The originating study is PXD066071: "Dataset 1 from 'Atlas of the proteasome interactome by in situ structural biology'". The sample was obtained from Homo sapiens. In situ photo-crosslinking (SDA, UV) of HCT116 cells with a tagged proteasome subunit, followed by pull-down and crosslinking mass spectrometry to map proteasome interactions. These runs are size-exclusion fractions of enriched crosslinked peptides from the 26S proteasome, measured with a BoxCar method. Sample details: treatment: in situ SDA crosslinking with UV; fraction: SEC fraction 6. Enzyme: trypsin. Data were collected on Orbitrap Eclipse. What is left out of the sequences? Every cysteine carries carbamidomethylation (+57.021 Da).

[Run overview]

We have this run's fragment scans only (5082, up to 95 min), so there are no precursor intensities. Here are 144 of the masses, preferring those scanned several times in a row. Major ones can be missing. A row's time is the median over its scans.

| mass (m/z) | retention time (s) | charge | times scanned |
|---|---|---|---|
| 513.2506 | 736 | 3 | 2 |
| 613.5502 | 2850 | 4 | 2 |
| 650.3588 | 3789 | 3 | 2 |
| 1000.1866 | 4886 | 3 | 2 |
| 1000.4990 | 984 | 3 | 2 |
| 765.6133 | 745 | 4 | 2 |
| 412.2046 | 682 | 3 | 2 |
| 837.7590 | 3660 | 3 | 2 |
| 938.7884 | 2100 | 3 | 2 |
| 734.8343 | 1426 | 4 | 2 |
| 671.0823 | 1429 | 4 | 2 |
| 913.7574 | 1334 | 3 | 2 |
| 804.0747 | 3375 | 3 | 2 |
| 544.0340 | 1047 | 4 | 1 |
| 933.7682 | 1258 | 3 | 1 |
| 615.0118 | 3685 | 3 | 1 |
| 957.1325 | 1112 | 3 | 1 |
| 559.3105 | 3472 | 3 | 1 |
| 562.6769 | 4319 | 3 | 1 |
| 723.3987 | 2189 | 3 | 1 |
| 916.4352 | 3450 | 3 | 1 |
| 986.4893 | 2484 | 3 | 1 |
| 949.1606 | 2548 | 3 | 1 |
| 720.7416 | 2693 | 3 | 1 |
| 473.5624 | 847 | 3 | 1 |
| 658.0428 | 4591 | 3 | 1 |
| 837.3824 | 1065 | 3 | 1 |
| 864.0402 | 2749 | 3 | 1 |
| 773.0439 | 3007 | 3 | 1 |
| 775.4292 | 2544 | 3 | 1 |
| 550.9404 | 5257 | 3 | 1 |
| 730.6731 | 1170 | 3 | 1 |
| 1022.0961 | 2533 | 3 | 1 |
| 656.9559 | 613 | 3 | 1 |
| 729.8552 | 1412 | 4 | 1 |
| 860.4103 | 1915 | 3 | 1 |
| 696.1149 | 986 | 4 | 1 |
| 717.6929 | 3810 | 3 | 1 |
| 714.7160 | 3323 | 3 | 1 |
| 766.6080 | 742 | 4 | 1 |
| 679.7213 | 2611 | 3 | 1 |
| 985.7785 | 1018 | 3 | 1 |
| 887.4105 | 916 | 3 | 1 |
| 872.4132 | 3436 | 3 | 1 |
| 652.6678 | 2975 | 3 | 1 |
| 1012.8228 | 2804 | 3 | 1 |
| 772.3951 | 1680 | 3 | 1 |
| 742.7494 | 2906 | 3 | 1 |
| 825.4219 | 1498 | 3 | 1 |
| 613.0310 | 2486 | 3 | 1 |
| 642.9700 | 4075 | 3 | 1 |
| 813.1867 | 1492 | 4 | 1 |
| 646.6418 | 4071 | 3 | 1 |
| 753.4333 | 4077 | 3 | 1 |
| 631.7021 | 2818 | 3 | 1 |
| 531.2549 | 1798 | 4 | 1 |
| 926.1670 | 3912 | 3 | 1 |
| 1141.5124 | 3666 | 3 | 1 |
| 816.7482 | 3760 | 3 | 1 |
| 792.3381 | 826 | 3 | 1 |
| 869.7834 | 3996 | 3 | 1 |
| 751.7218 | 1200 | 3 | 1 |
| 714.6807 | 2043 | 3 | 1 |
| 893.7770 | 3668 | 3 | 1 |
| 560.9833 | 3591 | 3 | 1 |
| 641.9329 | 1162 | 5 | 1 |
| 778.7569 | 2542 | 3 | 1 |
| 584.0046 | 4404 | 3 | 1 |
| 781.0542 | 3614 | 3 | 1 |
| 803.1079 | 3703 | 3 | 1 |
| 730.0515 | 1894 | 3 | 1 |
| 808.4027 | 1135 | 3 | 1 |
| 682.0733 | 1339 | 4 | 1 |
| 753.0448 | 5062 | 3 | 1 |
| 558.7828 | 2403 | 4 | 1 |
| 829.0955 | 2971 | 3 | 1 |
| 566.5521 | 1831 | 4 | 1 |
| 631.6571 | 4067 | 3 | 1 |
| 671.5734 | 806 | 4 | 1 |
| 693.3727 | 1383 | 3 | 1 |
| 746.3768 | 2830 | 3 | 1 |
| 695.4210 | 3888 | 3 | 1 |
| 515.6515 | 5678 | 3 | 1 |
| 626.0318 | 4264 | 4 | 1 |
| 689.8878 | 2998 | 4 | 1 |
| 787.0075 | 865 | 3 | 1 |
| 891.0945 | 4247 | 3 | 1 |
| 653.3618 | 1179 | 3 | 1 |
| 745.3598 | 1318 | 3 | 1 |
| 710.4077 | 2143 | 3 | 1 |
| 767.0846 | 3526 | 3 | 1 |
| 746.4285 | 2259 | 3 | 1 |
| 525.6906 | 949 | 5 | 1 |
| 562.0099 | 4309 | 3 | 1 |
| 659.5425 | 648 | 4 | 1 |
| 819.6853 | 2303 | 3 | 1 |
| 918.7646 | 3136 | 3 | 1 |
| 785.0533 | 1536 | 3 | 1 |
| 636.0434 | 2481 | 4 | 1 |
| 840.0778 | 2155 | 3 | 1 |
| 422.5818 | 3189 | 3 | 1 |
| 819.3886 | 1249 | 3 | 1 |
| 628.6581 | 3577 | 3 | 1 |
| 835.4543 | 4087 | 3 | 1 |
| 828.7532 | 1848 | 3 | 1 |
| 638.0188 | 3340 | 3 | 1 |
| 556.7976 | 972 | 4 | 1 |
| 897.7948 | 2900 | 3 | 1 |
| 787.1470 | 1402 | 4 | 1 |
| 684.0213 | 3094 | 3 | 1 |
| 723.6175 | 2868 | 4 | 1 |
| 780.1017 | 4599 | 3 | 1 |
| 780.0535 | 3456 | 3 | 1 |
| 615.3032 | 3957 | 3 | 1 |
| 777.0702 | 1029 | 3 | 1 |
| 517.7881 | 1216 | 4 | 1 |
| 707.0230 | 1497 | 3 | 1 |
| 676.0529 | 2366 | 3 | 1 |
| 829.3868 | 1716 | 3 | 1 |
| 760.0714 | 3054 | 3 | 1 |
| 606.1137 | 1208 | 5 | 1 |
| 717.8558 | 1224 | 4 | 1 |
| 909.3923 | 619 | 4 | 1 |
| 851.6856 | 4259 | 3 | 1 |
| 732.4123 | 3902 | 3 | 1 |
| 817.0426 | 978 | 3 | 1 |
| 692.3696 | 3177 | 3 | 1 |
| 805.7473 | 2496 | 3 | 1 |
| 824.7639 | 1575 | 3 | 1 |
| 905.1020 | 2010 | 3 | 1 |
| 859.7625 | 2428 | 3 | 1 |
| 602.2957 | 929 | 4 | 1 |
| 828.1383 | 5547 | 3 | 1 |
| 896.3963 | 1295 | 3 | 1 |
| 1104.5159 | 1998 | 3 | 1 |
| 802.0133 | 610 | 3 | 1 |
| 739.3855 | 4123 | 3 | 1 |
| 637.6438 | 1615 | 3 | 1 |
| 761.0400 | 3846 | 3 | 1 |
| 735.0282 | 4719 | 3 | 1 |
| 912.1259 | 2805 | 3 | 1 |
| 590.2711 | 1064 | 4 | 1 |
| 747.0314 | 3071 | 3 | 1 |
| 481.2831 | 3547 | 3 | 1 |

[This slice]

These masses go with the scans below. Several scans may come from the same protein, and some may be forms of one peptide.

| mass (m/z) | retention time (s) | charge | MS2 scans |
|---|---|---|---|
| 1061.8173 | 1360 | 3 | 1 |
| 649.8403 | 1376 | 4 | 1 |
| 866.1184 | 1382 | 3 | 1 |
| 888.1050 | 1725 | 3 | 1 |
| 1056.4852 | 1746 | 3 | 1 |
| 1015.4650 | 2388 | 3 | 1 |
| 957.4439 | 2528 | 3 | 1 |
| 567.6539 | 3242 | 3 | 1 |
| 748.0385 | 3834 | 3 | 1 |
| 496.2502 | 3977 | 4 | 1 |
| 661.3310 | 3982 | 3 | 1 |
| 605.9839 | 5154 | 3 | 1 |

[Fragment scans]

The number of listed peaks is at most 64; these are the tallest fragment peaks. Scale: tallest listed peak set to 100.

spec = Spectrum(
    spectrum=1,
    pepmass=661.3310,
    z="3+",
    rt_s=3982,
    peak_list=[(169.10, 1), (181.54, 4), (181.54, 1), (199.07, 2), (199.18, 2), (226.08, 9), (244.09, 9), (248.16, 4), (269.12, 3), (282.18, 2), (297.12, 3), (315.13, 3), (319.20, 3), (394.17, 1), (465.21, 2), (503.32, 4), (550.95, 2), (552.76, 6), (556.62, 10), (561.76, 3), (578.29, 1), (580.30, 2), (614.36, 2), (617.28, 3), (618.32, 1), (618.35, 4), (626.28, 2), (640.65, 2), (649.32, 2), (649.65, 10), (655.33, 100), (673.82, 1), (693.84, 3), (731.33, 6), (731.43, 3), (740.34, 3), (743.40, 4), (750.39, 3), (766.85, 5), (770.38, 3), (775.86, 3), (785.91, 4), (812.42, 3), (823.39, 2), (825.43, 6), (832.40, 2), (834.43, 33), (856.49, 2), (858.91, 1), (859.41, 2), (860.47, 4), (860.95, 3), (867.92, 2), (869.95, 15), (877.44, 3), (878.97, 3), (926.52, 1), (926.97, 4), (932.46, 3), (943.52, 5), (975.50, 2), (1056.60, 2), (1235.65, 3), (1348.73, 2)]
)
Matched peaks: nothing assigned
Best candidate: none found

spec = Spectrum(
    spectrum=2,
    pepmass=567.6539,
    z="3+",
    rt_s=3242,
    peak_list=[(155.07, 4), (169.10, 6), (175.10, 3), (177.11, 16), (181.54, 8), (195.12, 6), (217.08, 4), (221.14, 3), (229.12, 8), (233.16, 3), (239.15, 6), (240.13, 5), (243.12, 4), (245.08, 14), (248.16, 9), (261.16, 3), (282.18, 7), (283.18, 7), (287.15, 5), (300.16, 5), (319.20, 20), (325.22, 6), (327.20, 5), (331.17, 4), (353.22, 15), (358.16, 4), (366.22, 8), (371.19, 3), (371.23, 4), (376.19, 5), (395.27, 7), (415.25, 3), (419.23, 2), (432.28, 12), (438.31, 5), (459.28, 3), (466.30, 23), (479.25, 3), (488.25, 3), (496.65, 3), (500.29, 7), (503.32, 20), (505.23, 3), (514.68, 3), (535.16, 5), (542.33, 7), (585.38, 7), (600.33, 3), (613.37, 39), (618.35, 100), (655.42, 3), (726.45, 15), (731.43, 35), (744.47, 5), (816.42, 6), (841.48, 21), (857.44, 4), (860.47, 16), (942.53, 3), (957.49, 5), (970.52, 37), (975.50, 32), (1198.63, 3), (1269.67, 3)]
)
Matched peaks: 169.10 is b2; 217.08 is int DE-CO; 229.12 is int ID; 233.16 is int IF-CO; 240.13 is b3; 245.08 is int DE; 248.16 is y2; 261.16 is int IF; 282.18 is int PAI; 300.16 is int IDA; 319.20 is y3; 325.22 is a4; 353.22 is b4; 358.16 is int IDE; 366.22 is y7++; 371.19 is int DAIA; 376.19 is int FID; 395.27 is int PAII; 415.25 is y4-NH3; 432.28 is y4; 438.31 is a5; 466.30 is b5; 479.25 is y9-H2O++; 488.25 is y9++; 503.32 is y5; 505.23 is int FIDE; 542.33 is int PAIIF; 585.38 is a6; 600.33 is y6-H2O; 613.37 is b6; 618.35 is y6; 655.42 is int PAIIFI; 726.45 is b7; 731.43 is y7; 841.48 is b8; 860.47 is y8; 942.53 is a9; 957.49 is y9-H2O; 970.52 is b9; 975.50 is y9; 1198.63 is b11; 1269.67 is b12
Best candidate: APAIIFIDEIDAIATK, 0.99
From: 26S proteasome regulatory subunit 6B (PSMC4, P43686)

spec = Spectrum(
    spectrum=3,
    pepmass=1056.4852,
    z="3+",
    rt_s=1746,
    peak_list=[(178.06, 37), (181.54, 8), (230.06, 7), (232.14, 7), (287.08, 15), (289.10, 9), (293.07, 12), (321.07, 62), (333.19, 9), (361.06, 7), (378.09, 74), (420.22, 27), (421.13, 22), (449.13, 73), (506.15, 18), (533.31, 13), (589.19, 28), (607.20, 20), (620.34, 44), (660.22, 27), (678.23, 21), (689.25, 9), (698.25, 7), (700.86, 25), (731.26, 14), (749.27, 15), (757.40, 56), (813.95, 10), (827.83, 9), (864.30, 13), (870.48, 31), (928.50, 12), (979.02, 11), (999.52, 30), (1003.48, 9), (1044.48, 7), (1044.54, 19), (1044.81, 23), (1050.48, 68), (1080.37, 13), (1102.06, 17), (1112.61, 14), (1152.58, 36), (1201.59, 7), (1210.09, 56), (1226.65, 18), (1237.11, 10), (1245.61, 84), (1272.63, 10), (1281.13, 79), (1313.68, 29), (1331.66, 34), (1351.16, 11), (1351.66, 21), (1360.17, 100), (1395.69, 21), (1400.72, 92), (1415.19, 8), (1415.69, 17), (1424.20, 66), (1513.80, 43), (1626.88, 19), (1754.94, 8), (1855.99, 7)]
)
Matched peaks: 232.14 is y2; 289.10 is int CGA; 293.07 is a2; 321.07 is b2; 333.19 is y3; 378.09 is b3; 420.22 is y4; 421.13 is a4; 449.13 is b4; 506.15 is b5; 533.31 is y5; 589.19 is b6-H2O; 607.20 is b6; 620.34 is y6; 660.22 is b7-H2O; 678.23 is b7; 700.86 is y13++; 731.26 is b8-H2O; 749.27 is b8; 757.40 is y7; 813.95 is y15++; 864.30 is b9; 870.48 is y8; 928.50 is y17++; 979.02 is y18++; 999.52 is y9; 1044.54 is y19++; 1050.48 is prec-H2O+++; 1080.37 is b11; 1102.06 is y20++; 1112.61 is y10; 1152.58 is y21++; 1201.59 is y22-NH3++; 1210.09 is y22++; 1226.65 is y11; 1237.11 is y23-NH3++; 1245.61 is y23++; 1272.63 is y24-NH3++; 1281.13 is y24++; 1313.68 is y12; 1331.66 is y25++; 1351.16 is y26-H2O++; 1351.66 is y26-NH3++; 1360.17 is y26++; 1395.69 is y27++; 1400.72 is y13; 1415.19 is y28-H2O++; 1415.69 is y28-NH3++; 1424.20 is y28++; 1513.80 is y14; 1626.88 is y15; 1754.94 is y16; 1855.99 is y17
Best candidate: CCGAGTAADTDMTTQLISSNLELHSLSTGR, 0.99
From: Proteasome subunit beta type-7 (PSMB7, Q99436)

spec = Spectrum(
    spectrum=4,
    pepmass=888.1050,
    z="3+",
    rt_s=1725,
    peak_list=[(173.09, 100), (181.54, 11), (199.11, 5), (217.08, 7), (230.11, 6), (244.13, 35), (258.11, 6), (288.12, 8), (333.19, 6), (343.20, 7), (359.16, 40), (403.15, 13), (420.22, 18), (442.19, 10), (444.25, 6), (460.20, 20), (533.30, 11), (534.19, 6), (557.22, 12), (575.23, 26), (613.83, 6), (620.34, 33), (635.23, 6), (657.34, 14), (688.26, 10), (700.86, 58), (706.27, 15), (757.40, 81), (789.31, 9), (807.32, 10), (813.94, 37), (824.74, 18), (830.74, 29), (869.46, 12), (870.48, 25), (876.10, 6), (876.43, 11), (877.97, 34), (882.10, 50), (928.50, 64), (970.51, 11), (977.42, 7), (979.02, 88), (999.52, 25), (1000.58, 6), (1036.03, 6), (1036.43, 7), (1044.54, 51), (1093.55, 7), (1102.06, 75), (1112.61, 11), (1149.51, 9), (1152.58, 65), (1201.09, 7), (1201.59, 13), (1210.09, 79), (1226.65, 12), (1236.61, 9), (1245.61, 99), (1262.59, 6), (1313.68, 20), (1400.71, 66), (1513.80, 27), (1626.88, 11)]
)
Compared with scan 3, this peptide measures about 505.14 Da lighter. Shared peaks include that scan's y15++, y17++, y18++, y19++, y20++, y21++, y22++ and y23++. Moved by the same mass: scan 3's b7 to 173.09 (b2 here), b8 to 244.13 (b3 here), b9 to 359.16 (b4 here), b11 to 575.23 (b6 here).
Matched peaks: 173.09 is b2; 217.08 is int DT; 230.11 is int TQ; 244.13 is b3; 258.11 is int AAD; 288.12 is int ADT; 333.19 is y3; 343.20 is int TQL; 359.16 is b4; 403.15 is int ADTD; 420.22 is y4; 442.19 is b5-H2O; 444.25 is int TTQL; 460.20 is b5; 533.30 is y5; 557.22 is b6-H2O; 575.23 is b6; 613.83 is y11++; 620.34 is y6; 657.34 is y12++; 688.26 is b7-H2O; 700.86 is y13++; 706.27 is b7; 757.40 is y7; 789.31 is b8-H2O; 807.32 is b8; 813.94 is y15++; 830.74 is y23+++; 869.46 is y16-NH3++; 870.48 is y8; 877.97 is y16++; 882.10 is prec-H2O+++; 928.50 is y17++; 970.51 is y18-NH3++; 979.02 is y18++; 999.52 is y9; 1036.03 is y19-NH3++; 1036.43 is b10; 1044.54 is y19++; 1093.55 is y20-NH3++; 1102.06 is y20++; 1112.61 is y10; 1149.51 is b11; 1152.58 is y21++; 1201.09 is y22-H2O++; 1201.59 is y22-NH3++; 1210.09 is y22++; 1226.65 is y11; 1236.61 is y23-H2O++; 1245.61 is y23++; 1262.59 is b12; 1313.68 is y12; 1400.71 is y13; 1513.80 is y14; 1626.88 is y15
Best candidate: TAADTDMTTQLISSNLELHSLSTGR, 0.99
From: Proteasome subunit beta type-7 (PSMB7, Q99436)

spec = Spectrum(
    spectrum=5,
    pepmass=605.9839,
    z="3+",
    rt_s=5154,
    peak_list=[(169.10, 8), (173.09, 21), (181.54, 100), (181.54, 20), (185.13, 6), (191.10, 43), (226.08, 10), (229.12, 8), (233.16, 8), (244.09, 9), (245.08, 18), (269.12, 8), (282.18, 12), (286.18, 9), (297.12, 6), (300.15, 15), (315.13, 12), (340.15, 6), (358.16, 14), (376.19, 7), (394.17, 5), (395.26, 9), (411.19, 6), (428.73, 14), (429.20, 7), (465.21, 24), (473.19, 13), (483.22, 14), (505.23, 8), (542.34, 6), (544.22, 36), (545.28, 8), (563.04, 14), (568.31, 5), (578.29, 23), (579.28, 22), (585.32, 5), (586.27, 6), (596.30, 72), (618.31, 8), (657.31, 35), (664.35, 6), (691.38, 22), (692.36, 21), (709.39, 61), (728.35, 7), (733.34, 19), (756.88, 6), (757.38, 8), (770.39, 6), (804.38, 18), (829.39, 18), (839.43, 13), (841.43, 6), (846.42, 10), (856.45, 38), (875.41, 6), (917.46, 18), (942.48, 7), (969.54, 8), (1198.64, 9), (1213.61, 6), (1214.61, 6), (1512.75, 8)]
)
Matched peaks: 169.10 is int AP; 173.09 is y2-H2O; 185.13 is int AI; 191.10 is y2; 226.08 is b2-H2O; 229.12 is int ID; 244.09 is b2; 245.08 is int DE; 282.18 is int PAI; 286.18 is y3-H2O; 297.12 is b3-H2O; 300.15 is int IDA; 315.13 is b3; 340.15 is int IDE-H2O; 358.16 is int IDE; 376.19 is int FID; 394.17 is b4-H2O; 395.26 is int PAII; 429.20 is int EIDA; 465.21 is b5-H2O; 473.19 is int DEID; 483.22 is b5; 505.23 is int FIDE; 542.34 is int PAIIF; 568.31 is a6; 578.29 is b6-H2O; 579.28 is b6-NH3; 585.32 is y6-H2O; 596.30 is b6; 691.38 is b7-H2O; 692.36 is b7-NH3; 709.39 is b7; 829.39 is y8-H2O; 839.43 is b8-NH3; 856.45 is b8; 942.48 is y9-H2O; 969.54 is b9; 1213.61 is b11; 1214.61 is b11 iso1; 1512.75 is b14
Best candidate: ENAPAIIFIDEIDAIAT, 0.99
From: 26S proteasome regulatory subunit 6B (PSMC4, P43686)

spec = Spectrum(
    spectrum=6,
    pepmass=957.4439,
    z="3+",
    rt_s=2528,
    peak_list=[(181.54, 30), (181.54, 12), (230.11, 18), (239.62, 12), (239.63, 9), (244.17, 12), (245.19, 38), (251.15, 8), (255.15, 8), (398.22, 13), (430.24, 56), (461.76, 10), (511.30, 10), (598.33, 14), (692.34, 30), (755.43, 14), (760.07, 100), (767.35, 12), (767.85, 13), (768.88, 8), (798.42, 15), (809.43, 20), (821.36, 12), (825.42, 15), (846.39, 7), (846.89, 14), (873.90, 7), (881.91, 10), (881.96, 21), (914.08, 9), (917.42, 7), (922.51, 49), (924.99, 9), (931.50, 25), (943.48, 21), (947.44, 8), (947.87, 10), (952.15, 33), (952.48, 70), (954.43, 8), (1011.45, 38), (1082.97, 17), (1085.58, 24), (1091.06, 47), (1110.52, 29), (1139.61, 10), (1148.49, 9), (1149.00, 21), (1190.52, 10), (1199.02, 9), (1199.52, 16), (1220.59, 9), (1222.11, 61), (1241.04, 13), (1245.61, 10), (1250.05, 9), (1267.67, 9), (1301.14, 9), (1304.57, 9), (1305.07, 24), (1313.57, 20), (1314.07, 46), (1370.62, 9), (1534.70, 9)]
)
Matched peaks: 230.11 is int AGT; 245.19 is y2; 251.15 is b2; 398.22 is b3; 461.76 is b8++; 511.30 is b4; 598.33 is b5; 767.35 is b13++; 767.85 is b13++ iso1; 809.43 is b7; 846.39 is b15++; 846.89 is b15++ iso1; 881.91 is b16++; 917.42 is b17++; 922.51 is b8; 1082.97 is b20++; 1085.58 is b9; 1148.49 is b21++; 1149.00 is b21++ iso1; 1190.52 is b22-NH3++; 1199.02 is b22++; 1199.52 is b22++ iso1; 1241.04 is b23-NH3++; 1245.61 is b10; 1304.57 is b24-H2O++; 1305.07 is b24-NH3++; 1313.57 is b24++; 1314.07 is b24++ iso1; 1370.62 is y25-NH3++
Best candidate: IHFISPNIYCCGAGTAADTDMTTQLI, 0.99
From: Proteasome subunit beta type-7 (PSMB7, Q99436)

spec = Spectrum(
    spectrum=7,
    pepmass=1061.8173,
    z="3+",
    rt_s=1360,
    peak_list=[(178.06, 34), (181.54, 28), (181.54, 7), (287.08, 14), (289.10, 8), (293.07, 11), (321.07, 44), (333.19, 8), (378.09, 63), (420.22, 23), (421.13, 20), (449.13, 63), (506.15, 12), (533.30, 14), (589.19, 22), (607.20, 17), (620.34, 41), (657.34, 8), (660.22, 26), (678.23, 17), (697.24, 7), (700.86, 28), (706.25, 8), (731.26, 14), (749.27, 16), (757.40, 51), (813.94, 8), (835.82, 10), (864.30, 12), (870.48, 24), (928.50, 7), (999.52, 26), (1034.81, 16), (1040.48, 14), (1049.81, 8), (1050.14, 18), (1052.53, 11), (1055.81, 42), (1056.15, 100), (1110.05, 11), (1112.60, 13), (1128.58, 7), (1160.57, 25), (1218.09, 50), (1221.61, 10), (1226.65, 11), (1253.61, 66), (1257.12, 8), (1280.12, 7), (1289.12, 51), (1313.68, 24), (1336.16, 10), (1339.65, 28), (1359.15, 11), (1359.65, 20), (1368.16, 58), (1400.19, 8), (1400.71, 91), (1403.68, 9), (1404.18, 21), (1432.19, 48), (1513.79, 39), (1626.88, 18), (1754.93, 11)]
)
Relative to scan 3, the neutral mass is about 16.00 Da heavier. Shared peaks include that scan's y12, y13, y13++, y14, y15, y15++, y16 and y17++. Shifted by that mass, divided by the ion's charge: that scan's y19++ to 1052.53, y20++ to 1110.05, y21++ to 1160.57, y22++ to 1218.09, y23++ to 1253.61.
Matched peaks: 289.10 is int CGA; 293.07 is a2; 321.07 is b2; 333.19 is y3; 378.09 is b3; 420.22 is y4; 421.13 is a4; 449.13 is b4; 506.15 is b5; 533.30 is y5; 589.19 is b6-H2O; 607.20 is b6; 620.34 is y6; 657.34 is y12++; 660.22 is b7-H2O; 678.23 is b7; 700.86 is y13++; 731.26 is b8-H2O; 749.27 is b8; 757.40 is y7; 813.94 is y15++; 864.30 is b9; 870.48 is y8; 928.50 is y17++; 999.52 is y9; 1040.48 is prec-CH4SO+++; 1052.53 is y19++; 1055.81 is prec-H2O+++; 1056.15 is prec-NH3+++; 1110.05 is y20++; 1112.60 is y10; 1128.58 is y21-CH4SO++; 1160.57 is y21++; 1218.09 is y22++; 1221.61 is y23-CH4SO++; 1226.65 is y11; 1253.61 is y23++; 1257.12 is y24-CH4SO++; 1280.12 is y24-H2O++; 1289.12 is y24++; 1313.68 is y12; 1336.16 is y26-CH4SO++; 1339.65 is y25++; 1359.15 is y26-H2O++; 1359.65 is y26-NH3++; 1368.16 is y26++; 1400.19 is y28-CH4SO++; 1400.71 is y13; 1403.68 is y27++; 1404.18 is y27++ iso1; 1432.19 is y28++; 1513.79 is y14; 1626.88 is y15; 1754.93 is y16
Best candidate: CCGAGTAADTDM[+15.9949]TTQLISSNLELHSLSTGR, 0.99
From: Proteasome subunit beta type-7 (PSMB7, Q99436)

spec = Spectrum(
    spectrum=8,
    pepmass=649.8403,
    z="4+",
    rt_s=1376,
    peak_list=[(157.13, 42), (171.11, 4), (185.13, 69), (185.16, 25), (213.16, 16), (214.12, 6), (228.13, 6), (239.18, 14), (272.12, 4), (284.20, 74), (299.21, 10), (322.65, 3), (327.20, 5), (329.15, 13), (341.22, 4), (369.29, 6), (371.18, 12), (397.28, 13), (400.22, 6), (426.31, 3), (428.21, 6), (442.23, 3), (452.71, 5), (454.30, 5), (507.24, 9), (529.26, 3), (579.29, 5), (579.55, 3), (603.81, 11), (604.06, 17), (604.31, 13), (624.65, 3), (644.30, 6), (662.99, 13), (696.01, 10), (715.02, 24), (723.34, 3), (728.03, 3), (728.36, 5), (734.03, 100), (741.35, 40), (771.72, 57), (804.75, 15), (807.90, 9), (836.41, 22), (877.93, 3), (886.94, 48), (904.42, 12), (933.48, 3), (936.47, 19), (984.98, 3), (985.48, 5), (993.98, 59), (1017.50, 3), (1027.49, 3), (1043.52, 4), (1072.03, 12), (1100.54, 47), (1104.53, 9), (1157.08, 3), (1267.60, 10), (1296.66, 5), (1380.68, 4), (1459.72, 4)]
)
Matched peaks: 157.13 is a2; 171.11 is int LG; 185.13 is b2; 185.16 is int LV-CO; 213.16 is int LV; 214.12 is int GGV; 228.13 is int LGG; 272.12 is int GVD; 284.20 is b3; 322.65 is y6++; 327.20 is int VLGG; 329.15 is int GGVD; 369.29 is a4; 371.18 is y7++; 397.28 is b4; 426.31 is a5; 452.71 is y8++; 454.30 is b5; 507.24 is y5; 603.81 is y23++++; 604.06 is y23++++ iso1; 604.31 is y23++++ iso2; 624.65 is y17+++; 644.30 is y6; 662.99 is y18+++; 696.01 is y19+++; 715.02 is y20+++; 723.34 is y7-H2O; 734.03 is y21+++; 741.35 is y7; 771.72 is y22+++; 804.75 is y23+++; 807.90 is y14++; 836.41 is y15++; 877.93 is y16-H2O++; 886.94 is y16++; 904.42 is y8; 936.47 is y17++; 984.98 is y18-H2O++; 985.48 is y18-NH3++; 993.98 is y18++; 1017.50 is y9; 1043.52 is y19++; 1072.03 is y20++; 1100.54 is y21++; 1104.53 is y10; 1157.08 is y22++; 1267.60 is y11; 1380.68 is y12
Best candidate: ALVLGGVDVTGPHLYSIYPHGSTDK, 0.99
From: Proteasome subunit beta type-7 (PSMB7, Q99436)

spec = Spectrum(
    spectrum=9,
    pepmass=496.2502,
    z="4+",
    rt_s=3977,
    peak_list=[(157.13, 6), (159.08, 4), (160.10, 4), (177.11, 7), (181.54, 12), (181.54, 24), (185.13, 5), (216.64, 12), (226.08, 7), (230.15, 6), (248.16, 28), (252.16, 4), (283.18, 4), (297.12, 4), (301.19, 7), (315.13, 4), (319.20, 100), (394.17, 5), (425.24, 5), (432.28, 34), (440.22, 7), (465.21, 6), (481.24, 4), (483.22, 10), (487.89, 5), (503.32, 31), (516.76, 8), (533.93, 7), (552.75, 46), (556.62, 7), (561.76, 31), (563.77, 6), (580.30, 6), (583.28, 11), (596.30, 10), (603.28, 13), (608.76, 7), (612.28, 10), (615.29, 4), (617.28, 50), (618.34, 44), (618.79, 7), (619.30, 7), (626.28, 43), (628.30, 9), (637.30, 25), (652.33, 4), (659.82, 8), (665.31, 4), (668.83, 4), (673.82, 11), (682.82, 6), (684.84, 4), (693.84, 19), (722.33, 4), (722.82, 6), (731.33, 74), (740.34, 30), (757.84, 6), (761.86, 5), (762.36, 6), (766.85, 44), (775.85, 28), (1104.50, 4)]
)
Against scan 5, this peptide measures about 166.04 Da heavier. Shared peaks include scan 5's b3, b5 and b6.
Matched peaks: 160.10 is y3++; 216.64 is y4++; 226.08 is b2-H2O; 230.15 is y2-H2O; 248.16 is y2; 252.16 is y5++; 297.12 is b3-H2O; 301.19 is y3-H2O; 315.13 is b3; 319.20 is y3; 394.17 is b4-H2O; 432.28 is y4; 465.21 is b5-H2O; 483.22 is b5; 503.32 is y5; 563.77 is y10++; 596.30 is b6; 618.34 is y6; 628.30 is y11-H2O++; 637.30 is y11++; 684.84 is y12-H2O++; 693.84 is y12++; 1104.50 is b10-H2O
Best candidate: ENAPAIIFIDEIDAIATK + a calcium ion in place of two protons (+37.947 Da) (site open), 0.90
From: 26S proteasome regulatory subunit 6B (PSMC4, P43686)

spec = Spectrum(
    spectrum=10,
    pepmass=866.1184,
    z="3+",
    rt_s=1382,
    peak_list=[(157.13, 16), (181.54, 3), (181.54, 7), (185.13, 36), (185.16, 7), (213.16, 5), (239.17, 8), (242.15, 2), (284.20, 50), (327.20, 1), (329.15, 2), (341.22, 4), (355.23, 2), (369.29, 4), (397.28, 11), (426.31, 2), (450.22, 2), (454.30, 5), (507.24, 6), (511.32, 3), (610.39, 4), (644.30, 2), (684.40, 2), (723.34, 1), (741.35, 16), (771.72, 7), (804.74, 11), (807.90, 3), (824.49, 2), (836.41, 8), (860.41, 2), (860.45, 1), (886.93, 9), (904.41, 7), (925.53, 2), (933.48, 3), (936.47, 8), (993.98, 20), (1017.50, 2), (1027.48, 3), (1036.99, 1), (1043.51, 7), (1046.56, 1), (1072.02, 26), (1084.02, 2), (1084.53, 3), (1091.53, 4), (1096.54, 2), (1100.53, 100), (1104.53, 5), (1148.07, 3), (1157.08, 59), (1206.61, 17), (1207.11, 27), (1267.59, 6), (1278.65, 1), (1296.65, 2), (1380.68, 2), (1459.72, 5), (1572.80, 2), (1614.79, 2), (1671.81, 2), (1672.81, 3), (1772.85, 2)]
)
Same neutral mass as scan 8, in a different charge state and at about the same time. Recurring here: scan 8's y17++, y18++, y19++, y20++, y21++, y22++, y22+++ and y23+++.
Matched peaks: 157.13 is a2; 185.13 is b2; 185.16 is int LV-CO; 213.16 is int LV; 284.20 is b3; 327.20 is int VLGG; 329.15 is int GGVD; 369.29 is a4; 397.28 is b4; 426.31 is a5; 450.22 is y4; 454.30 is b5; 507.24 is y5; 511.32 is b6; 610.39 is b7; 644.30 is y6; 723.34 is y7-H2O; 741.35 is y7; 771.72 is y22+++; 804.74 is y23+++; 807.90 is y14++; 824.49 is b9; 836.41 is y15++; 886.93 is y16++; 904.41 is y8; 925.53 is b10; 936.47 is y17++; 993.98 is y18++; 1017.50 is y9; 1043.51 is y19++; 1072.02 is y20++; 1091.53 is y21-H2O++; 1100.53 is y21++; 1104.53 is y10; 1148.07 is y22-H2O++; 1157.08 is y22++; 1206.61 is y23++; 1207.11 is y23++ iso1; 1267.59 is y11; 1380.68 is y12; 1614.79 is y14; 1671.81 is y15; 1672.81 is y15 iso1; 1772.85 is y16
Best candidate: ALVLGGVDVTGPHLYSIYPHGSTDK, 0.99
From: Proteasome subunit beta type-7 (PSMB7, Q99436)

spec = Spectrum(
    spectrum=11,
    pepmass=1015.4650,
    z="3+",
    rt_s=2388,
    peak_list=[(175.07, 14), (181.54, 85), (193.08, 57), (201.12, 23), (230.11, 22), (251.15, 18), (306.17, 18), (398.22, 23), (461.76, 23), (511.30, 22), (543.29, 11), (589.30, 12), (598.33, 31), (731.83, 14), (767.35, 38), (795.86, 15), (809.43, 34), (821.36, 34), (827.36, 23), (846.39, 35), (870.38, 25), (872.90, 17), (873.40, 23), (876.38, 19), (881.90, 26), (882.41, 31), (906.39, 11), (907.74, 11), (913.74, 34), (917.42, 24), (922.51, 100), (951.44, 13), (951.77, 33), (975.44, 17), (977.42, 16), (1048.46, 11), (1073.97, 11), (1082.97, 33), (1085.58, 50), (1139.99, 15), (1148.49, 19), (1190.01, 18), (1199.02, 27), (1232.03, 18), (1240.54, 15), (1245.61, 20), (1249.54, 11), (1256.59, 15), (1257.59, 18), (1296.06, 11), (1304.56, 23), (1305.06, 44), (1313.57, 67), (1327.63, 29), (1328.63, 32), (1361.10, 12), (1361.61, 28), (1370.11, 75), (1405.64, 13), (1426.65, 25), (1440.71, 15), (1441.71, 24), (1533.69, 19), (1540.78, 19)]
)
Relative to scan 6, this peptide measures about 174.06 Da heavier. Shared peaks include that scan's b13++, b15++, b16++, b17++, b20++, b21++, b22++ and b24++.
Matched peaks: 175.07 is y2-H2O; 193.08 is y2; 201.12 is int IS; 230.11 is int TQ; 251.15 is b2; 306.17 is y3; 398.22 is b3; 461.76 is b8++; 511.30 is b4; 543.29 is b9++; 598.33 is b5; 731.83 is b12++; 767.35 is b13++; 795.86 is b14++; 809.43 is b7; 846.39 is b15++; 872.90 is b16-H2O++; 873.40 is b16-H2O++ iso1; 881.90 is b16++; 882.41 is b16++ iso1; 917.42 is b17++; 922.51 is b8; 1073.97 is b20-H2O++; 1082.97 is b20++; 1085.58 is b9; 1139.99 is b21-NH3++; 1148.49 is b21++; 1190.01 is b22-H2O++; 1199.02 is b22++; 1240.54 is b23-H2O++; 1245.61 is b10; 1249.54 is b23++; 1304.56 is b24-H2O++; 1305.06 is b24-NH3++; 1313.57 is b24++; 1361.10 is b25-H2O++; 1361.61 is b25-NH3++; 1370.11 is b25++; 1405.64 is b11; 1426.65 is b26++; 1533.69 is b13
Best candidate: IHFISPNIYCCGAGTAADTDMTTQLISS, 0.99
From: Proteasome subunit beta type-7 (PSMB7, Q99436)

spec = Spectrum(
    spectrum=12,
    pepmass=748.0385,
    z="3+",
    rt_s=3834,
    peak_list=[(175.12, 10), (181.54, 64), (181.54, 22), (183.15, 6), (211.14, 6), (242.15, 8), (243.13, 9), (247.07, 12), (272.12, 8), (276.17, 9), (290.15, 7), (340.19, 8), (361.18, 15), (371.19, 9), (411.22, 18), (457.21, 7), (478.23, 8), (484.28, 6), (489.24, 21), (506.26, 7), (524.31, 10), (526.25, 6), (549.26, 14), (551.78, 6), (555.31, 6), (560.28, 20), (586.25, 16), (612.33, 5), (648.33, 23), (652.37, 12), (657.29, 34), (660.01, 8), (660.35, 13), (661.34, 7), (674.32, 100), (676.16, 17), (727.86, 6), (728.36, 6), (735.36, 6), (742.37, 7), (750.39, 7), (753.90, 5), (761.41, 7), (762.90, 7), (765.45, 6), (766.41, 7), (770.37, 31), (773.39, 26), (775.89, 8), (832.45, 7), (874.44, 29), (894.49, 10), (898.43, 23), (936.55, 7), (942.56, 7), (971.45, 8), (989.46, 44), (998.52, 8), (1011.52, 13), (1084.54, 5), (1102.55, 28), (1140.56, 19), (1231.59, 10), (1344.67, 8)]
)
Matched peaks: 175.12 is y1; 183.15 is int PL-CO; 211.14 is int PL; 242.15 is int IQ; 243.13 is int LE; 247.07 is b2; 290.15 is y2; 340.19 is int PLE; 361.18 is y3; 371.19 is int QLE; 411.22 is int PLEA; 457.21 is b4; 484.28 is int IQLE; 489.24 is y4; 524.31 is int PLEAI; 551.78 is y10++; 560.28 is y5; 586.25 is b5; 652.37 is int PLEAIQ; 657.29 is b6; 674.32 is y6; 727.86 is y13-H2O++; 728.36 is y13-NH3++; 742.37 is prec-NH3+++; 770.37 is b7; 773.39 is y7; 874.44 is y8; 898.43 is b8; 971.45 is y9-H2O; 989.46 is y9; 998.52 is y18++; 1011.52 is b9; 1084.54 is y10-H2O; 1102.55 is y10; 1140.56 is b10; 1231.59 is y11; 1344.67 is y12
Best candidate: MDPLEAIQLELDTVNAQADR, 0.99
From: Testis-specific Y-encoded-like protein 1 (TSPYL1, Q9H0U9)

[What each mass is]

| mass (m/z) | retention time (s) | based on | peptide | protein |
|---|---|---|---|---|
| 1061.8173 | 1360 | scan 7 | CCGAGTAADTDM[+15.9949]TTQLISSNLELHSLSTGR | PSMB7 |
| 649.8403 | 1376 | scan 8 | ALVLGGVDVTGPHLYSIYPHGSTDK | PSMB7 |
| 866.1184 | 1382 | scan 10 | ALVLGGVDVTGPHLYSIYPHGSTDK | PSMB7 |
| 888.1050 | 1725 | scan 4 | TAADTDMTTQLISSNLELHSLSTGR | PSMB7 |
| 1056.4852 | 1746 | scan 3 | CCGAGTAADTDMTTQLISSNLELHSLSTGR | PSMB7 |
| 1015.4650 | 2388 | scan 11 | IHFISPNIYCCGAGTAADTDMTTQLISS | PSMB7 |
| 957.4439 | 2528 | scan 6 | IHFISPNIYCCGAGTAADTDMTTQLI | PSMB7 |
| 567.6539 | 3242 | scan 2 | APAIIFIDEIDAIATK | PSMC4 |
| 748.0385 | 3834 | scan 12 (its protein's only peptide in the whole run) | MDPLEAIQLELDTVNAQADR | TSPYL1 (rests on one peptide) |
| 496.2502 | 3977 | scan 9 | ENAPAIIFIDEIDAIATK plus a calcium ion in place of two protons (+37.947 Da), site not determined | PSMC4 |
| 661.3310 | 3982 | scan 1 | unknown | - |
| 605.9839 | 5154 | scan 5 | ENAPAIIFIDEIDAIAT | PSMC4 |

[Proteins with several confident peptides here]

- Scans 2, 5 and 9: 3 peptides of 26S proteasome regulatory subunit 6B (PSMC4, P43686). These scans cover residues 256-273 of its 418 residues.
- Scans 3, 4, 6, 7, 8, 10 and 11: 5 peptides of Proteasome subunit beta type-7 (PSMB7, Q99436). These scans cover residues 77-115 and 140-164 of its 277 residues.